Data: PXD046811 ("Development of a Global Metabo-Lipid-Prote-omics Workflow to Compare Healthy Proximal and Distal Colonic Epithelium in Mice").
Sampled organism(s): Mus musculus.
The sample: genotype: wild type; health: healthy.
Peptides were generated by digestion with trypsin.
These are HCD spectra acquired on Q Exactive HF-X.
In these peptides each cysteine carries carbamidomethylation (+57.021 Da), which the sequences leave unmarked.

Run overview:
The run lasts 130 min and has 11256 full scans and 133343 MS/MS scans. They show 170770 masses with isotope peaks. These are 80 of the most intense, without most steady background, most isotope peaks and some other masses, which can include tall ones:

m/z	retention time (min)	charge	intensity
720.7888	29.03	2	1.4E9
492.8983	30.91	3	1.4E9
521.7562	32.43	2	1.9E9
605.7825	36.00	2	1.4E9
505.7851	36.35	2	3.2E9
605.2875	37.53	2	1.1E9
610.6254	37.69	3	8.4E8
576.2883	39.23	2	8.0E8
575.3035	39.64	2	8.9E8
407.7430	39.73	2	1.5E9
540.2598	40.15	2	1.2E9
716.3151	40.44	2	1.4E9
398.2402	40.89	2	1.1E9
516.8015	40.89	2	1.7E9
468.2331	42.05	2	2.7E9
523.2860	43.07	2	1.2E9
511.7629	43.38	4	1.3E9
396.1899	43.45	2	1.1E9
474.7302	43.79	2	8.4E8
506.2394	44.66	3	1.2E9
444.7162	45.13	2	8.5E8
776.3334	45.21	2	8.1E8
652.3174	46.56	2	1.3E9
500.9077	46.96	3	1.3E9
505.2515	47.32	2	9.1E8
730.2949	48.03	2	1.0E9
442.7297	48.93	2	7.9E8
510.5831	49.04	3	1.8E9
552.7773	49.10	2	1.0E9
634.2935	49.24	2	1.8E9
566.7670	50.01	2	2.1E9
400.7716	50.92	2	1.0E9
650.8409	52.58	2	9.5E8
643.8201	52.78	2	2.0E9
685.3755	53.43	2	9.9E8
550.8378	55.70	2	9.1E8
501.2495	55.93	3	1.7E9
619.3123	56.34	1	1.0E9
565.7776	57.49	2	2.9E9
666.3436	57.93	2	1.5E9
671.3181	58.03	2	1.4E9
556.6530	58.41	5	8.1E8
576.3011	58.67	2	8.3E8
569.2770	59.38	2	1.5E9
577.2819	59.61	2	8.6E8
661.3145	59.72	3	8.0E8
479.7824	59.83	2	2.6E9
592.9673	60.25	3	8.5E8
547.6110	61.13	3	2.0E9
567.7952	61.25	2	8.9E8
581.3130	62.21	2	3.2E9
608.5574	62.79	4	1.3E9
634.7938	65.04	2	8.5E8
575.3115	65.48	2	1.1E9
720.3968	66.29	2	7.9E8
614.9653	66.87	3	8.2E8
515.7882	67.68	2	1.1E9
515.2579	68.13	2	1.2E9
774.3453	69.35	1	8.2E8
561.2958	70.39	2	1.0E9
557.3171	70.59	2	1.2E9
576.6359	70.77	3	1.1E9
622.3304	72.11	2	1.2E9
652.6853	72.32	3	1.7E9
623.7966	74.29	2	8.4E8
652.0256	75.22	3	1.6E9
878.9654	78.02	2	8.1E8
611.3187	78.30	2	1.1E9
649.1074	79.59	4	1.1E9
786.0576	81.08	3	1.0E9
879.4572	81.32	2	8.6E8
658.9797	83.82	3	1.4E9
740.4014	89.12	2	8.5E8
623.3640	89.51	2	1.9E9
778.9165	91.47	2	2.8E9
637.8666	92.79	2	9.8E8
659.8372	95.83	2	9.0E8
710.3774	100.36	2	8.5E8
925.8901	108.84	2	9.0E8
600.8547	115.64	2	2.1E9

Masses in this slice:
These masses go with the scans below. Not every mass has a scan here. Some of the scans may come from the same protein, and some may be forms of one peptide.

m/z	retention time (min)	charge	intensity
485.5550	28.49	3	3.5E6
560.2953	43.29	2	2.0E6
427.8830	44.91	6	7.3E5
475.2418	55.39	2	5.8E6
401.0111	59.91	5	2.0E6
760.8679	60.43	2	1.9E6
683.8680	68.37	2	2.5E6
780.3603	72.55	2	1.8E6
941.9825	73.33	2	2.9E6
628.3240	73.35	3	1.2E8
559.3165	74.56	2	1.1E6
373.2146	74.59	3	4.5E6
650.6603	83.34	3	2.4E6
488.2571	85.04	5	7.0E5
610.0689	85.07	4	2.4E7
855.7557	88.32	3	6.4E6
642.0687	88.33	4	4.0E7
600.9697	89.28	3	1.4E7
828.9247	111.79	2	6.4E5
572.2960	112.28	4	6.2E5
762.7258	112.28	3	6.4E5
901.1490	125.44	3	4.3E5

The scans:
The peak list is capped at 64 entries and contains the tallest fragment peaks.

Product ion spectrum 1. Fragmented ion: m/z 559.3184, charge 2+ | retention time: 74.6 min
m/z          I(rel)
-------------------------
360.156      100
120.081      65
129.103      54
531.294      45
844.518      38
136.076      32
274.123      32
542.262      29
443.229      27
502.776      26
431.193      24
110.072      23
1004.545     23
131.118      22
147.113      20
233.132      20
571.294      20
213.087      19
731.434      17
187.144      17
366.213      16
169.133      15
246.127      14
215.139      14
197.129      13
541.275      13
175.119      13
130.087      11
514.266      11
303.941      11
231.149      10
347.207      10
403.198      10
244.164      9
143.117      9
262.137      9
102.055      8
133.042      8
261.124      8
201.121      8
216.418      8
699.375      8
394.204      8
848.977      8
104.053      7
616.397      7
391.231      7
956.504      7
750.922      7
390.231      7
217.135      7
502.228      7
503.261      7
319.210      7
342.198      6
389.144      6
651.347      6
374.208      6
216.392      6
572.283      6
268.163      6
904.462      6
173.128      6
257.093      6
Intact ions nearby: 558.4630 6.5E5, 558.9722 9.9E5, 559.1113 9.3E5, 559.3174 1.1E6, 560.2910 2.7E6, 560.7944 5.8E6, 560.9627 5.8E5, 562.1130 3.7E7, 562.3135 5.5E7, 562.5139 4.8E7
Peak assignments:
129.103 → y1-H2O
130.087 → y1-NH3
133.042 → imm. C(cam)
147.113 → y1
246.127 → a2
262.137 → y2
274.123 → b2
366.213 → y6^2
390.231 → y3
502.228 → b4
502.776 → y8^2
616.397 → y5
731.434 → y6
844.518 → y7
1004.545 → y8
Shortlist:
1. ICLDILKDK (prob. 99%)

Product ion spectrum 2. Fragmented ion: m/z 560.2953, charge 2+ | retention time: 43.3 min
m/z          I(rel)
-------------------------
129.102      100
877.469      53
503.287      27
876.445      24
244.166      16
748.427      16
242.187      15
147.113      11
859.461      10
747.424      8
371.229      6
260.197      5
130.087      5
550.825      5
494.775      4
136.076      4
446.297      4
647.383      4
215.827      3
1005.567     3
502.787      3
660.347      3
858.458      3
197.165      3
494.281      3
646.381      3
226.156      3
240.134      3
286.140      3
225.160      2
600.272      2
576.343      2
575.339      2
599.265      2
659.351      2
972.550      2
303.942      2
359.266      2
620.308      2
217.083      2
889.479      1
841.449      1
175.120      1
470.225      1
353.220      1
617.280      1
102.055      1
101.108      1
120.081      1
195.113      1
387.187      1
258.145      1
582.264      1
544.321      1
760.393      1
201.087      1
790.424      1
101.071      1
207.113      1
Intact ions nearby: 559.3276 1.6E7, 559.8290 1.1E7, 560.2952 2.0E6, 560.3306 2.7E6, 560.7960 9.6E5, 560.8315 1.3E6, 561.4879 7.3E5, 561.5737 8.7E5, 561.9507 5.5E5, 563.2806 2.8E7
Peak assignments:
101.071 → imm. Q
101.108 → imm. K
120.081 → imm. F
129.102 → y1-H2O
130.087 → y1-NH3
147.113 → y1
217.083 → b2
226.156 → y2-H2O
244.166 → y2
790.424 → y6
Shortlist:
1. TDLFQRDPK (prob. 90%)

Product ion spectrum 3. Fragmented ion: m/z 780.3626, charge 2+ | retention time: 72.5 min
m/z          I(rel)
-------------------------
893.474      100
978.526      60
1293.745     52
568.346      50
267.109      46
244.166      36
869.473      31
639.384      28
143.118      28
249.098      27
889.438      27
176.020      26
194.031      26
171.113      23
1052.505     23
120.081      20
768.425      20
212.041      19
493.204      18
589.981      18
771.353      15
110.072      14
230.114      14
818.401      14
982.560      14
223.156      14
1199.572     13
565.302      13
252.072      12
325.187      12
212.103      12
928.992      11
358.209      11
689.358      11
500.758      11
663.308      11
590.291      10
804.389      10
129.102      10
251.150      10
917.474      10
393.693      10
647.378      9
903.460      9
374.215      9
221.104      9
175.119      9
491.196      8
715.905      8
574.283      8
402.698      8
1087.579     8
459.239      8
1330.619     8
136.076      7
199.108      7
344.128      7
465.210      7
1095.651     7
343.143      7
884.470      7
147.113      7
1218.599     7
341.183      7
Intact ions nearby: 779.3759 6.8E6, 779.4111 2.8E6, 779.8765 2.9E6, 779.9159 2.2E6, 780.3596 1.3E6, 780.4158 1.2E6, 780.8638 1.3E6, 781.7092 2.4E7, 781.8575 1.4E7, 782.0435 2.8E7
Peak assignments:
120.081 → imm. F
136.076 → imm. Y
175.119 → y1
212.103 → b2-H2O
230.114 → b2
343.143 → b3-H2O
344.128 → b3-NH3
374.215 → y3
491.196 → b4-NH3
590.291 → y5
689.358 → y6
771.353 → parent-H2O^2
818.401 → y7
889.438 → y8
1052.505 → y9
1199.572 → y10
1330.619 → y11
Shortlist:
1. QTMFYAEVTDAQR (prob. 99%)

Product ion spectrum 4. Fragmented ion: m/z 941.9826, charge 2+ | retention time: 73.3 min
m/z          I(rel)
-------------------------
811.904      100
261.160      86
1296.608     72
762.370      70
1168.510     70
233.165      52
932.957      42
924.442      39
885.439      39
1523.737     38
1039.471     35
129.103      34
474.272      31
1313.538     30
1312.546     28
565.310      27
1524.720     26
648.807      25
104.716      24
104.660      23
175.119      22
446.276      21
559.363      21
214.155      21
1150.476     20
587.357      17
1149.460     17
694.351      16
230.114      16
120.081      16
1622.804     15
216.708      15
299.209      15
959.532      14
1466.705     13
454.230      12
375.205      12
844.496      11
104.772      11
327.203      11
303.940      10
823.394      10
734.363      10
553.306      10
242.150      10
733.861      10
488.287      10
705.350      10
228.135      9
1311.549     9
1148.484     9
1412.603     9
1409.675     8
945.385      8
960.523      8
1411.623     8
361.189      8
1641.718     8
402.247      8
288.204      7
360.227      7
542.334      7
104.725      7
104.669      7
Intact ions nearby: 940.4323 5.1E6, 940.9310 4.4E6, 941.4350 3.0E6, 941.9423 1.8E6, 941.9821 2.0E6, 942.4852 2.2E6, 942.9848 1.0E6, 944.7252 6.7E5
Peak assignments:
120.081 → imm. F
175.119 → y1
228.135 → int. NL
233.165 → a2
261.160 → b2
288.204 → y2
299.209 → int. GIK
327.203 → int. VGGI
360.227 → b3
361.189 → int. FVGG
402.247 → y3
446.276 → a5
474.272 → b5
559.363 → a6
565.310 → y4
587.357 → b6
648.807 → y10^2
694.351 → y5
705.350 → y11^2
733.861 → y12^2
734.363 → y12^2+i
762.370 → y13^2
811.904 → y14^2
823.394 → y6
844.496 → b8
885.439 → y15^2
924.442 → y7
1039.471 → y8
1168.510 → y9
1296.608 → y10
1466.705 → y12
1523.737 → y13
1622.804 → y14
Shortlist:
1. IFVGGIKEDTEEYNLR (prob. 99%)

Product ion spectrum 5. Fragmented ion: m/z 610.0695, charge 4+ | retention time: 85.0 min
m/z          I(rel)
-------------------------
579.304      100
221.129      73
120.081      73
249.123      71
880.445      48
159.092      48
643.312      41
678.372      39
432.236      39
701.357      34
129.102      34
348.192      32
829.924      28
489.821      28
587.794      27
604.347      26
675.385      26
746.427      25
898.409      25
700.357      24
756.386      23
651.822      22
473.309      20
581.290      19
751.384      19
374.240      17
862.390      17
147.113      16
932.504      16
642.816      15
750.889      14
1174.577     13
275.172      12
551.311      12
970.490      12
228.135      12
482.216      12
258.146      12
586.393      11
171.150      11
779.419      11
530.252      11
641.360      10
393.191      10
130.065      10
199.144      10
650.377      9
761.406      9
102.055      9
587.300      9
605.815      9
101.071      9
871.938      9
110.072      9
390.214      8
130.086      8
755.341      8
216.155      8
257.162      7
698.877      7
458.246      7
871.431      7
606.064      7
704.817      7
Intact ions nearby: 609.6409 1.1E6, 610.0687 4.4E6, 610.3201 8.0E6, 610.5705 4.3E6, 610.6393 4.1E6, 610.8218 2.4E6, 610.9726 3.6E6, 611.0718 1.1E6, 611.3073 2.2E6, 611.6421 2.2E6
Peak assignments:
101.071 → imm. Q
110.072 → imm. H
120.081 → imm. F
129.102 → y1-H2O
130.086 → y1-NH3
147.113 → y1
171.150 → int. VV-CO
199.144 → int. VV
221.129 → int. TF-CO
228.135 → int. VQ
249.123 → int. TF
257.162 → y2-H2O
258.146 → y2-NH3
275.172 → y2
348.192 → int. FVT
374.240 → y3
390.214 → b7^2
432.236 → b4
473.309 → y4
551.311 → a5
579.304 → b5
586.393 → y5
587.300 → y15^3
605.815 → parent-NH3^4
606.064 → parent-NH3^4+i
641.360 → y11^2
650.377 → a6
678.372 → b6
698.877 → y12^2
704.817 → b12^2
755.341 → b13^2
756.386 → y13^2
761.406 → b7-H2O
779.419 → b7
829.924 → y14^2
862.390 → b15^2
871.938 → y15-NH3^2
880.445 → y15^2
Shortlist:
1. RGFAFVTFDDHDTVDKIVVQK (prob. 99%)

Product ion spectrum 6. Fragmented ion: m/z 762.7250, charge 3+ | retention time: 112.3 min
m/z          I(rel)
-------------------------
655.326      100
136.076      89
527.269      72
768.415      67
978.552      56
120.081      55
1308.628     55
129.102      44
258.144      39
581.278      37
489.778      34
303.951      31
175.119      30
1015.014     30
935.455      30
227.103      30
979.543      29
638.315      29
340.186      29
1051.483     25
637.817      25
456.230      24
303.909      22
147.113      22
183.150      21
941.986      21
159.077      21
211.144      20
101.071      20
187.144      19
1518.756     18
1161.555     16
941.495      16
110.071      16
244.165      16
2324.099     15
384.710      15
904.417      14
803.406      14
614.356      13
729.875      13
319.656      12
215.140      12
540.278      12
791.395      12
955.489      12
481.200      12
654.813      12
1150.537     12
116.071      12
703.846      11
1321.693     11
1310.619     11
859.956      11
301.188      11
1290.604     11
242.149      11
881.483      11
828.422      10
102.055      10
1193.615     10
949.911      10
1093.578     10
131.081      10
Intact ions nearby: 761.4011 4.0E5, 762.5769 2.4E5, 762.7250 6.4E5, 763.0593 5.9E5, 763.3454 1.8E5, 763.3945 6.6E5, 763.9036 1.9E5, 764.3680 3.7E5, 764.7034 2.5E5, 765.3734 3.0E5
Peak assignments:
101.071 → imm. Q
110.071 → imm. H
120.081 → imm. F
131.081 → a2
136.076 → imm. Y
159.077 → b2
175.119 → y1
183.150 → int. PL-CO
211.144 → int. PL
242.149 → int. LQ
258.144 → b3
319.656 → y6-NH3^2
384.710 → y7^2
456.230 → y4
489.778 → y9^2
527.269 → y5
654.813 → b11^2
655.326 → y6
729.875 → y13^2
768.415 → y7
803.406 → y14^2
828.422 → b7
859.956 → y15^2
881.483 → y8
941.495 → y16^2
978.552 → y9
1015.014 → y17^2
1093.578 → y10
1193.615 → b10
1290.604 → b11-H2O
1308.628 → b11
1321.693 → y12
1518.756 → b13
Shortlist:
1. TGVFYLFHDLDPLLQASGHR (prob. 99%)

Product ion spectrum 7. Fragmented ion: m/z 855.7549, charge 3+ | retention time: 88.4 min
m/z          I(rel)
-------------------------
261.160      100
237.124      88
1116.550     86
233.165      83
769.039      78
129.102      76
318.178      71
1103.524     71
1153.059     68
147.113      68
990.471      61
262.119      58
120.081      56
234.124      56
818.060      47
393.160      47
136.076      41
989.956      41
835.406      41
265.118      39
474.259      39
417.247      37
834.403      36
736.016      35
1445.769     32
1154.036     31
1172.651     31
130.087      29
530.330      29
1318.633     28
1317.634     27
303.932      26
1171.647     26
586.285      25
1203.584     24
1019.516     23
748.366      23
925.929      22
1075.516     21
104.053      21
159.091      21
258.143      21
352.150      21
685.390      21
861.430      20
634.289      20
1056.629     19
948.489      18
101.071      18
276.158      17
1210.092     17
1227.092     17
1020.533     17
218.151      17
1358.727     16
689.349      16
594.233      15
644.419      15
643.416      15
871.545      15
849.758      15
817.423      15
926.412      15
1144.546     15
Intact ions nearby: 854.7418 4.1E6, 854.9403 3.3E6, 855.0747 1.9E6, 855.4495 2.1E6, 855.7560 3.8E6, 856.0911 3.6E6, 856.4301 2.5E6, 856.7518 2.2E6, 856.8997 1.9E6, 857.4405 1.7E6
Relative to scan 4, this peptide measures about 682.29 Da heavier. Shared peaks include scan 4's b2. Shifted by that mass, divided by the ion's charge: that scan's y10^2 to 989.956 (y15^2 here), y13^2 to 1103.524 (y18^2 here), y14^2 to 1153.059 (y19^2 here).
Peak assignments:
120.081 → imm. F
129.102 → y1-H2O
130.087 → y1-NH3
136.076 → imm. Y
147.113 → y1
233.165 → a2
258.143 → y2-H2O
261.160 → b2
276.158 → y2
417.247 → b4
586.285 → y4
736.016 → y18^3
769.039 → y19^3
818.060 → y20^3
849.758 → parent-H2O^3
989.956 → y15^2
990.471 → b17^2
1103.524 → y18^2
1144.546 → y19-NH3^2
1153.059 → y19^2
1210.092 → b20^2
1318.633 → b12
Shortlist:
1. IFVGGIKEDTEEYNLRDYFEK (prob. 90%)

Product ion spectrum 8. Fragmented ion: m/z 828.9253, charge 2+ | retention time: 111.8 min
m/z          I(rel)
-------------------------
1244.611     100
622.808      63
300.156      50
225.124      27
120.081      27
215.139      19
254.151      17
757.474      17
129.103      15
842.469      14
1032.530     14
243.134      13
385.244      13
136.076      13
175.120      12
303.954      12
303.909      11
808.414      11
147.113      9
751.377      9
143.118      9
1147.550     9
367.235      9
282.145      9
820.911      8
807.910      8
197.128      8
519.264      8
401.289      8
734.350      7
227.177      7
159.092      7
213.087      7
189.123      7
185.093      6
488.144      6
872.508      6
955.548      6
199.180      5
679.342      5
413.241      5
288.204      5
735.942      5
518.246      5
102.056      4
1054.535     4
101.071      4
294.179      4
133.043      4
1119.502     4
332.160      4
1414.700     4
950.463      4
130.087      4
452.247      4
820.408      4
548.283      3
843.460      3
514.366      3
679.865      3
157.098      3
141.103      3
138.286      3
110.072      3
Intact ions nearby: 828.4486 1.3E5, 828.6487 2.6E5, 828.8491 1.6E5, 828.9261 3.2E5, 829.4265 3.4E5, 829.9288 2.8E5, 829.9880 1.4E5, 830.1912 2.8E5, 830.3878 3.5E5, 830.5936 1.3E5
Peak assignments:
102.056 → a1
133.043 → imm. C(cam)
159.092 → imm. W
175.120 → y1
185.093 → int. PD-CO
199.180 → int. LL-CO
213.087 → int. PD
215.139 → a2
225.124 → b2-H2O
227.177 → int. LL
243.134 → b2
282.145 → b3-H2O
288.204 → y2
300.156 → b3
385.244 → a4
401.289 → y3
413.241 → b4
488.144 → int. PDCD
514.366 → y4
622.808 → y10^2
679.342 → y11^2
757.474 → y6
820.408 → parent-NH3^2
872.508 → y7
1032.530 → y8
1147.550 → y9
1244.611 → y10
1414.700 → y12
Shortlist:
1. ELGLPDCDGWLLLR (prob. 99%)

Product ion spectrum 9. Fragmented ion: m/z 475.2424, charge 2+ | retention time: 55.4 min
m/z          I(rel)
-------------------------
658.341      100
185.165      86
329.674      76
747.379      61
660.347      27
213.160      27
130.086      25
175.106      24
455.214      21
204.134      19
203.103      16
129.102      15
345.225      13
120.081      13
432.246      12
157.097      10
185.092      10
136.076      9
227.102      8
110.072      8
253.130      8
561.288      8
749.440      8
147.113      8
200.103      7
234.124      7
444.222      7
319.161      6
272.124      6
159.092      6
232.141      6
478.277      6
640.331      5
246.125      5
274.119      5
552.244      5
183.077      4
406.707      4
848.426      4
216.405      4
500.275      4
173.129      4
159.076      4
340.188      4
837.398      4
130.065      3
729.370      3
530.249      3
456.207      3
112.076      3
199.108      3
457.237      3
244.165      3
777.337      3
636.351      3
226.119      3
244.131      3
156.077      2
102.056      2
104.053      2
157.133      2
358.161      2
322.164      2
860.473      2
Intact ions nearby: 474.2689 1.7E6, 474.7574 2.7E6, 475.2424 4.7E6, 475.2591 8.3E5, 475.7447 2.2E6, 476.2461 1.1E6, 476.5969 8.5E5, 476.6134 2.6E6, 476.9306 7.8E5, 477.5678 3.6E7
Peak assignments:
102.056 → imm. E
159.092 → imm. W
175.106 → a2
185.092 → b2-H2O
203.103 → b2
232.141 → y2
272.124 → b3-H2O
322.164 → y5-NH3^2
345.225 → y3
457.237 → y4-NH3
660.347 → y5
729.370 → y6-H2O
747.379 → y6
848.426 → y7
Shortlist:
1. TTSWELGR (prob. 99%)

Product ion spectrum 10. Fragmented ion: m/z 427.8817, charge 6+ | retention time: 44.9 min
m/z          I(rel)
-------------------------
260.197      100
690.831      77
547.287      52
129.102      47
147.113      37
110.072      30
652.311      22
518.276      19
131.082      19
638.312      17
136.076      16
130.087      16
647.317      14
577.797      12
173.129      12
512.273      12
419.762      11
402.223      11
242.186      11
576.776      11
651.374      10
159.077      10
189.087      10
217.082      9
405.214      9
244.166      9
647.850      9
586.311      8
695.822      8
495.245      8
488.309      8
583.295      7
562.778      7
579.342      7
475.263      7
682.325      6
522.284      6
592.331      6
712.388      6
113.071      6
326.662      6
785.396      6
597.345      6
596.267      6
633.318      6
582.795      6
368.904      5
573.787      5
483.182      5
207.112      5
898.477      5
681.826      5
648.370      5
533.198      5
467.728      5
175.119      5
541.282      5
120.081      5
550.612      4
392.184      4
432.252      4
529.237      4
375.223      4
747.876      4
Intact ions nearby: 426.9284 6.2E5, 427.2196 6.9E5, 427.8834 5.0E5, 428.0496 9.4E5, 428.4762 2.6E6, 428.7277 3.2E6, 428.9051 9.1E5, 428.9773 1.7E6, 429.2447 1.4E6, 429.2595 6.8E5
Peak assignments:
110.072 → imm. H
136.076 → imm. Y
175.119 → y1
207.112 → a2
326.662 → y6^2
405.214 → b4
652.311 → y6
695.822 → y13-NH3^2
Shortlist:
1. AYLGPPPPPHQGPPMHHVPGHEGR (prob. 60%)
2. another sequence or form (prob. 40%)

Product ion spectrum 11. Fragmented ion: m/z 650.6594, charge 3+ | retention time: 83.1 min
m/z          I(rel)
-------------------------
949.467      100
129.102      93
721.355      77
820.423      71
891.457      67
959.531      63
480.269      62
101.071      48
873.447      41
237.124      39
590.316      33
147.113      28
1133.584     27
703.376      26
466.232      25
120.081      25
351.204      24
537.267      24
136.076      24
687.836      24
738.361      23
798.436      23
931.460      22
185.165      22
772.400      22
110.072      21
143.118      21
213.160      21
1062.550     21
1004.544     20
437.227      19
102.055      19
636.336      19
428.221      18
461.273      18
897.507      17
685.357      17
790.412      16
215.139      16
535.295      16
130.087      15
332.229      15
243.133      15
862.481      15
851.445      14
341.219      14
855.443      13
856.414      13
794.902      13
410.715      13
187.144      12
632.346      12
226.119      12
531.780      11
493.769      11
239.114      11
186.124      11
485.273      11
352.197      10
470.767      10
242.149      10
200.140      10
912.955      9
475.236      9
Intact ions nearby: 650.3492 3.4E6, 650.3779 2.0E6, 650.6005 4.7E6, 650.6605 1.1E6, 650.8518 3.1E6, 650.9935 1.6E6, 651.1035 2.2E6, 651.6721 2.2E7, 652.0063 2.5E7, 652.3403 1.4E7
Peak assignments:
101.071 → imm. Q
102.055 → imm. E
120.081 → imm. F
136.076 → imm. Y
410.715 → y7^2
466.232 → y8-H2O^2
475.236 → y8^2
531.780 → y9^2
820.423 → y7
931.460 → y8-H2O
949.467 → y8
1062.550 → y9
Shortlist:
1. ISFGYMSTLEDAQAFLR via the M+1 peak (prob. 35%)
2. another sequence or form (prob. 65%)

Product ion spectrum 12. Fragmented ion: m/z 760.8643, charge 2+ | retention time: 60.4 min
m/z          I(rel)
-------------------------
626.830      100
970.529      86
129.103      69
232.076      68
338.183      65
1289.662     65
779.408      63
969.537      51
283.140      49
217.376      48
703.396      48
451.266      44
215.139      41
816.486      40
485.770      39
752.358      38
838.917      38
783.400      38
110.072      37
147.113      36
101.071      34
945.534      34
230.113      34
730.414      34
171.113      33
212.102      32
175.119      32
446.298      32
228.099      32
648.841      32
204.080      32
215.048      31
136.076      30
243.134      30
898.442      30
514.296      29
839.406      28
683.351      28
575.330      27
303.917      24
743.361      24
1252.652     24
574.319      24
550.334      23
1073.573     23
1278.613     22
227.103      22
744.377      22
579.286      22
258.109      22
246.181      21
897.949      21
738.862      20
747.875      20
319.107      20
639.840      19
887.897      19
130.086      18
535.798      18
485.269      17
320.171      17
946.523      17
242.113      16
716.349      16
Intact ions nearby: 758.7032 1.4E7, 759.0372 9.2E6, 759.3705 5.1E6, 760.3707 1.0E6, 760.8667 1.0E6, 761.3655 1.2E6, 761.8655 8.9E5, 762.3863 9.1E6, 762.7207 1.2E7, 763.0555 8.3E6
Peak assignments:
101.071 → imm. Q
129.103 → y1-H2O
130.086 → y1-NH3
147.113 → y1
204.080 → a2
232.076 → b2
246.181 → y2
319.107 → b3
446.298 → y4
575.330 → y5
703.396 → y6
716.349 → y12-H2O^2
752.358 → parent-NH3^2
816.486 → y7
945.534 → y8
1073.573 → y9
1289.662 → y11
Shortlist:
1. ACSEQEIQESIVK (prob. 99%)

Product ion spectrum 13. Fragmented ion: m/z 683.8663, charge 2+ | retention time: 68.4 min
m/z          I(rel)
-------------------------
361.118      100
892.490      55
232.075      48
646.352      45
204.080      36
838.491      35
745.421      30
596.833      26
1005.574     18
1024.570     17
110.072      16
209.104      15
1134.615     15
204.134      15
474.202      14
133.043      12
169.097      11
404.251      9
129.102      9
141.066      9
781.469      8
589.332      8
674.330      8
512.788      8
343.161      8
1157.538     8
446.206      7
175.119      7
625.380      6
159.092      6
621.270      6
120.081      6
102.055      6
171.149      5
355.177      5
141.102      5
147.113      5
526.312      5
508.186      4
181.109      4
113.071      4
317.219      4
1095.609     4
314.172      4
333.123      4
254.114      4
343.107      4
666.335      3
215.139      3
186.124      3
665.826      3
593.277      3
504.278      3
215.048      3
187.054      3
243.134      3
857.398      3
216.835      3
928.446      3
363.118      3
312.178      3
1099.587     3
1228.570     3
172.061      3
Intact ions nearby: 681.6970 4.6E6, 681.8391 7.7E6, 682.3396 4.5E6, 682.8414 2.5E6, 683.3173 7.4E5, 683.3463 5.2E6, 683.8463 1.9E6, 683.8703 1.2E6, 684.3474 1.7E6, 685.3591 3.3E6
Peak assignments:
110.072 → imm. H
159.092 → imm. W
175.119 → y1
254.114 → b3-H2O
312.178 → y2
343.161 → b4
355.177 → int. PAW
504.278 → y9-NH3^2
512.788 → y9^2
526.312 → y4
596.833 → y11^2
625.380 → y5
781.469 → y7
838.491 → y8
1024.570 → y9
1095.609 → y10
Shortlist:
1. SSPAWGGVVTLHR (prob. 99%)

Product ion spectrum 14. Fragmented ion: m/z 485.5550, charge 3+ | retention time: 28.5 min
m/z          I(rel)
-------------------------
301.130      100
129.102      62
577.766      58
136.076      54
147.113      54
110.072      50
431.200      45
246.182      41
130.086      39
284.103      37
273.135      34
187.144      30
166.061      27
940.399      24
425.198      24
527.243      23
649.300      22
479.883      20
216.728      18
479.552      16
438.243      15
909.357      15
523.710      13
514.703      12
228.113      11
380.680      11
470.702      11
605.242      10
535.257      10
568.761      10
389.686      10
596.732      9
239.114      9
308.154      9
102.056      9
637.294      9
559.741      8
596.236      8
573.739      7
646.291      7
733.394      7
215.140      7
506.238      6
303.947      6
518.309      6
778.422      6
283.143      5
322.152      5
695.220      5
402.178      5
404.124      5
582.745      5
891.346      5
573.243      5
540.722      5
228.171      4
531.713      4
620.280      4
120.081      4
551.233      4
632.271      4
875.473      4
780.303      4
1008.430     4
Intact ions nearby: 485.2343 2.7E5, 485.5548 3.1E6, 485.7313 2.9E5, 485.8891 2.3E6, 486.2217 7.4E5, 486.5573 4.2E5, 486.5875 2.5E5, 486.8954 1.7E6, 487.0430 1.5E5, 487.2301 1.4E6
Peak assignments:
102.056 → imm. E
110.072 → imm. H
129.102 → y1-H2O
130.086 → y1-NH3
136.076 → imm. Y
147.113 → y1
187.144 → int. TI-CO
215.140 → int. TI
228.171 → y2-H2O
239.114 → int. HT
246.182 → y2
273.135 → a2
301.130 → b2
402.178 → b3
404.124 → int. NCE
431.200 → y11^3
470.702 → y8^2
479.552 → parent-H2O^3
479.883 → parent-NH3^3
527.243 → y9^2
531.713 → b9-H2O^2
535.257 → y4
540.722 → b9^2
568.761 → y10-H2O^2
577.766 → y10^2
596.236 → b10-H2O^2
596.732 → b10-NH3^2
605.242 → b10^2
632.271 → y5-NH3
637.294 → y11-H2O^2
646.291 → y11^2
649.300 → y5
940.399 → y8
Shortlist:
1. YHTIN[Ammonia-loss]GHNCEVK (prob. 70%)
2. another sequence or form (prob. 30%)

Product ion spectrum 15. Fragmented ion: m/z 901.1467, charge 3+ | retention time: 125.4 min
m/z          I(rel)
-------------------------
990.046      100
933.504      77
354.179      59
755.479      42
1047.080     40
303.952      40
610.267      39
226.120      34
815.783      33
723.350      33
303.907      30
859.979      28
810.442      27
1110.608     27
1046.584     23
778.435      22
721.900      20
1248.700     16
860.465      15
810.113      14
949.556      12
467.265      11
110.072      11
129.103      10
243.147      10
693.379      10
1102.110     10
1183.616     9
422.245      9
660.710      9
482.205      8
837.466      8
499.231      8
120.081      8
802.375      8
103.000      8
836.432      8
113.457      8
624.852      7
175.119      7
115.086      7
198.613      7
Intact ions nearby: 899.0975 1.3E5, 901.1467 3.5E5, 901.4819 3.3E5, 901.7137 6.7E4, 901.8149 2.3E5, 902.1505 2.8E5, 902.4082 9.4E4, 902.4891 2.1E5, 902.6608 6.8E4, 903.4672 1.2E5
Peak assignments:
110.072 → imm. H
120.081 → imm. F
175.119 → y1
226.120 → int. PQ
482.205 → b4-NH3
499.231 → b4
610.267 → b5
624.852 → y12^2
693.379 → y13^2
721.900 → y14^2
723.350 → b6
755.479 → y7
778.435 → y15^2
810.113 → y22^3
810.442 → y22^3+i
836.432 → b7
859.979 → y16^2
933.504 → y17^2
949.556 → y9
990.046 → y18^2
1046.584 → y19^2
1047.080 → y19^2+i
1102.110 → y20^2
1248.700 → y12
Shortlist:
1. CLPQQ[Ammonia-loss]IIFYIGHGELGHPAILVSR (prob. 45%)
2. CLPQ[Ammonia-loss]QIIFYIGHGELGHPAILVSR (prob. 30%)
3. another sequence or form (prob. 25%)

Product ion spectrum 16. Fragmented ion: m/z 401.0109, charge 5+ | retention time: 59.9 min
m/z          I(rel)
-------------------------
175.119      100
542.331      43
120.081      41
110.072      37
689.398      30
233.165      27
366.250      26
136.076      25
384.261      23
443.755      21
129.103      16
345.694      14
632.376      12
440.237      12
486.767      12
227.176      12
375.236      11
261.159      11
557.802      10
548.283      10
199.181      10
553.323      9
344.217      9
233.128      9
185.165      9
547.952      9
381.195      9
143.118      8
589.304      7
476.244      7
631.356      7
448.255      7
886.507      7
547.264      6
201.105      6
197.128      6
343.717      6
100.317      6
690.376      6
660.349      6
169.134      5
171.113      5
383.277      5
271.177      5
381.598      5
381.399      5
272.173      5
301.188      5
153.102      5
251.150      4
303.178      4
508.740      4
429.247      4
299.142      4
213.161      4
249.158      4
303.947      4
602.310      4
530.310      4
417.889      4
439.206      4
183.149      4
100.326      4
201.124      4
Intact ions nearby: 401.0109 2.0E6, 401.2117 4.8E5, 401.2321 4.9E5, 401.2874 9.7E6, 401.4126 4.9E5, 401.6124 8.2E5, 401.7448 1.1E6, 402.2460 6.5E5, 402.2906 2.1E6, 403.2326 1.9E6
Peak assignments:
110.072 → imm. H
136.076 → imm. Y
169.134 → a2
175.119 → y1
197.128 → b2
303.178 → y2
345.694 → y5^2
417.889 → y10^3
440.237 → y3
443.755 → y7^2
547.952 → y13^3
548.283 → y13^3+i
553.323 → y4
557.802 → y9^2
602.310 → y14^3
690.376 → y5
886.507 → y7
Shortlist:
1. VPYYNIHPMPVHLHQR (prob. 99%)

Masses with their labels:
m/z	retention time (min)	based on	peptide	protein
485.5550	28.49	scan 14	YHTIN[Ammonia-loss]GHNCEVK (uncertain)	Hnrnpa3, if the peptide is right
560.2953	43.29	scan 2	TDLFQRDPK	Pigk
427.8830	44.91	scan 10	AYLGPPPPPHQGPPMHHVPGHEGR (uncertain)	Cstf2, if the peptide is right
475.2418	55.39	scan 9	TTSWELGR	Aarsd1
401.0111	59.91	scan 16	VPYYNIHPMPVHLHQR	H6pd
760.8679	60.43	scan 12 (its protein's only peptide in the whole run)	ACSEQEIQESIVK	Sytl2 (rests on one peptide)
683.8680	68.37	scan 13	SSPAWGGVVTLHR	Aarsd1
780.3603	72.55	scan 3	QTMFYAEVTDAQR	Nudt14
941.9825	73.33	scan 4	IFVGGIKEDTEEYNLR	Hnrnpa3
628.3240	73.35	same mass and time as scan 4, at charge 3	IFVGGIKEDTEEYNLR	Hnrnpa3
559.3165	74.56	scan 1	ICLDILKDK	Ube2n (or a close relative)
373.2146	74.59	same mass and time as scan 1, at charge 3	ICLDILKDK	Ube2n (or a close relative)
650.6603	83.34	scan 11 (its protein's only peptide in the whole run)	ISFGYMSTLEDAQAFLR via the M+1 peak (only a guess)	Mocos, if the peptide is right (rests on one peptide)
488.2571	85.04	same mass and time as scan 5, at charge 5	RGFAFVTFDDHDTVDKIVVQK	Hnrnpa3
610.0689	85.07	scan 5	RGFAFVTFDDHDTVDKIVVQK	Hnrnpa3
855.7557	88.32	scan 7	IFVGGIKEDTEEYNLRDYFEK	Hnrnpa3
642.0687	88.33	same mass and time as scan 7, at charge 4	IFVGGIKEDTEEYNLRDYFEK	Hnrnpa3
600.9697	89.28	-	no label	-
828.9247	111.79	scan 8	ELGLPDCDGWLLLR	Cnksr1
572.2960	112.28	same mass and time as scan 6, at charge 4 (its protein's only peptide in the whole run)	TGVFYLFHDLDPLLQASGHR	Nudt13 (rests on one peptide)
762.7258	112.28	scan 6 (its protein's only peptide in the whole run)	TGVFYLFHDLDPLLQASGHR	Nudt13 (rests on one peptide)
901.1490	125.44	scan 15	CLPQQ[Ammonia-loss]IIFYIGHGELGHPAILVSR (only a guess)	H6pd, if the peptide is right

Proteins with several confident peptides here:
- Scans 4, 5 and 7: 3 peptides of Heterogeneous nuclear ribonucleoprotein A3 (Hnrnpa3, Q8BG05). These scans cover residues 128-148 and 167-187 of its 379 residues. Scan 14 may belong here too.
- Scans 9 and 13: 2 peptides of Alanyl-tRNA editing protein Aarsd1 (Aarsd1, Q3THG9). These scans cover residues 127-134 and 306-318 of its 412 residues.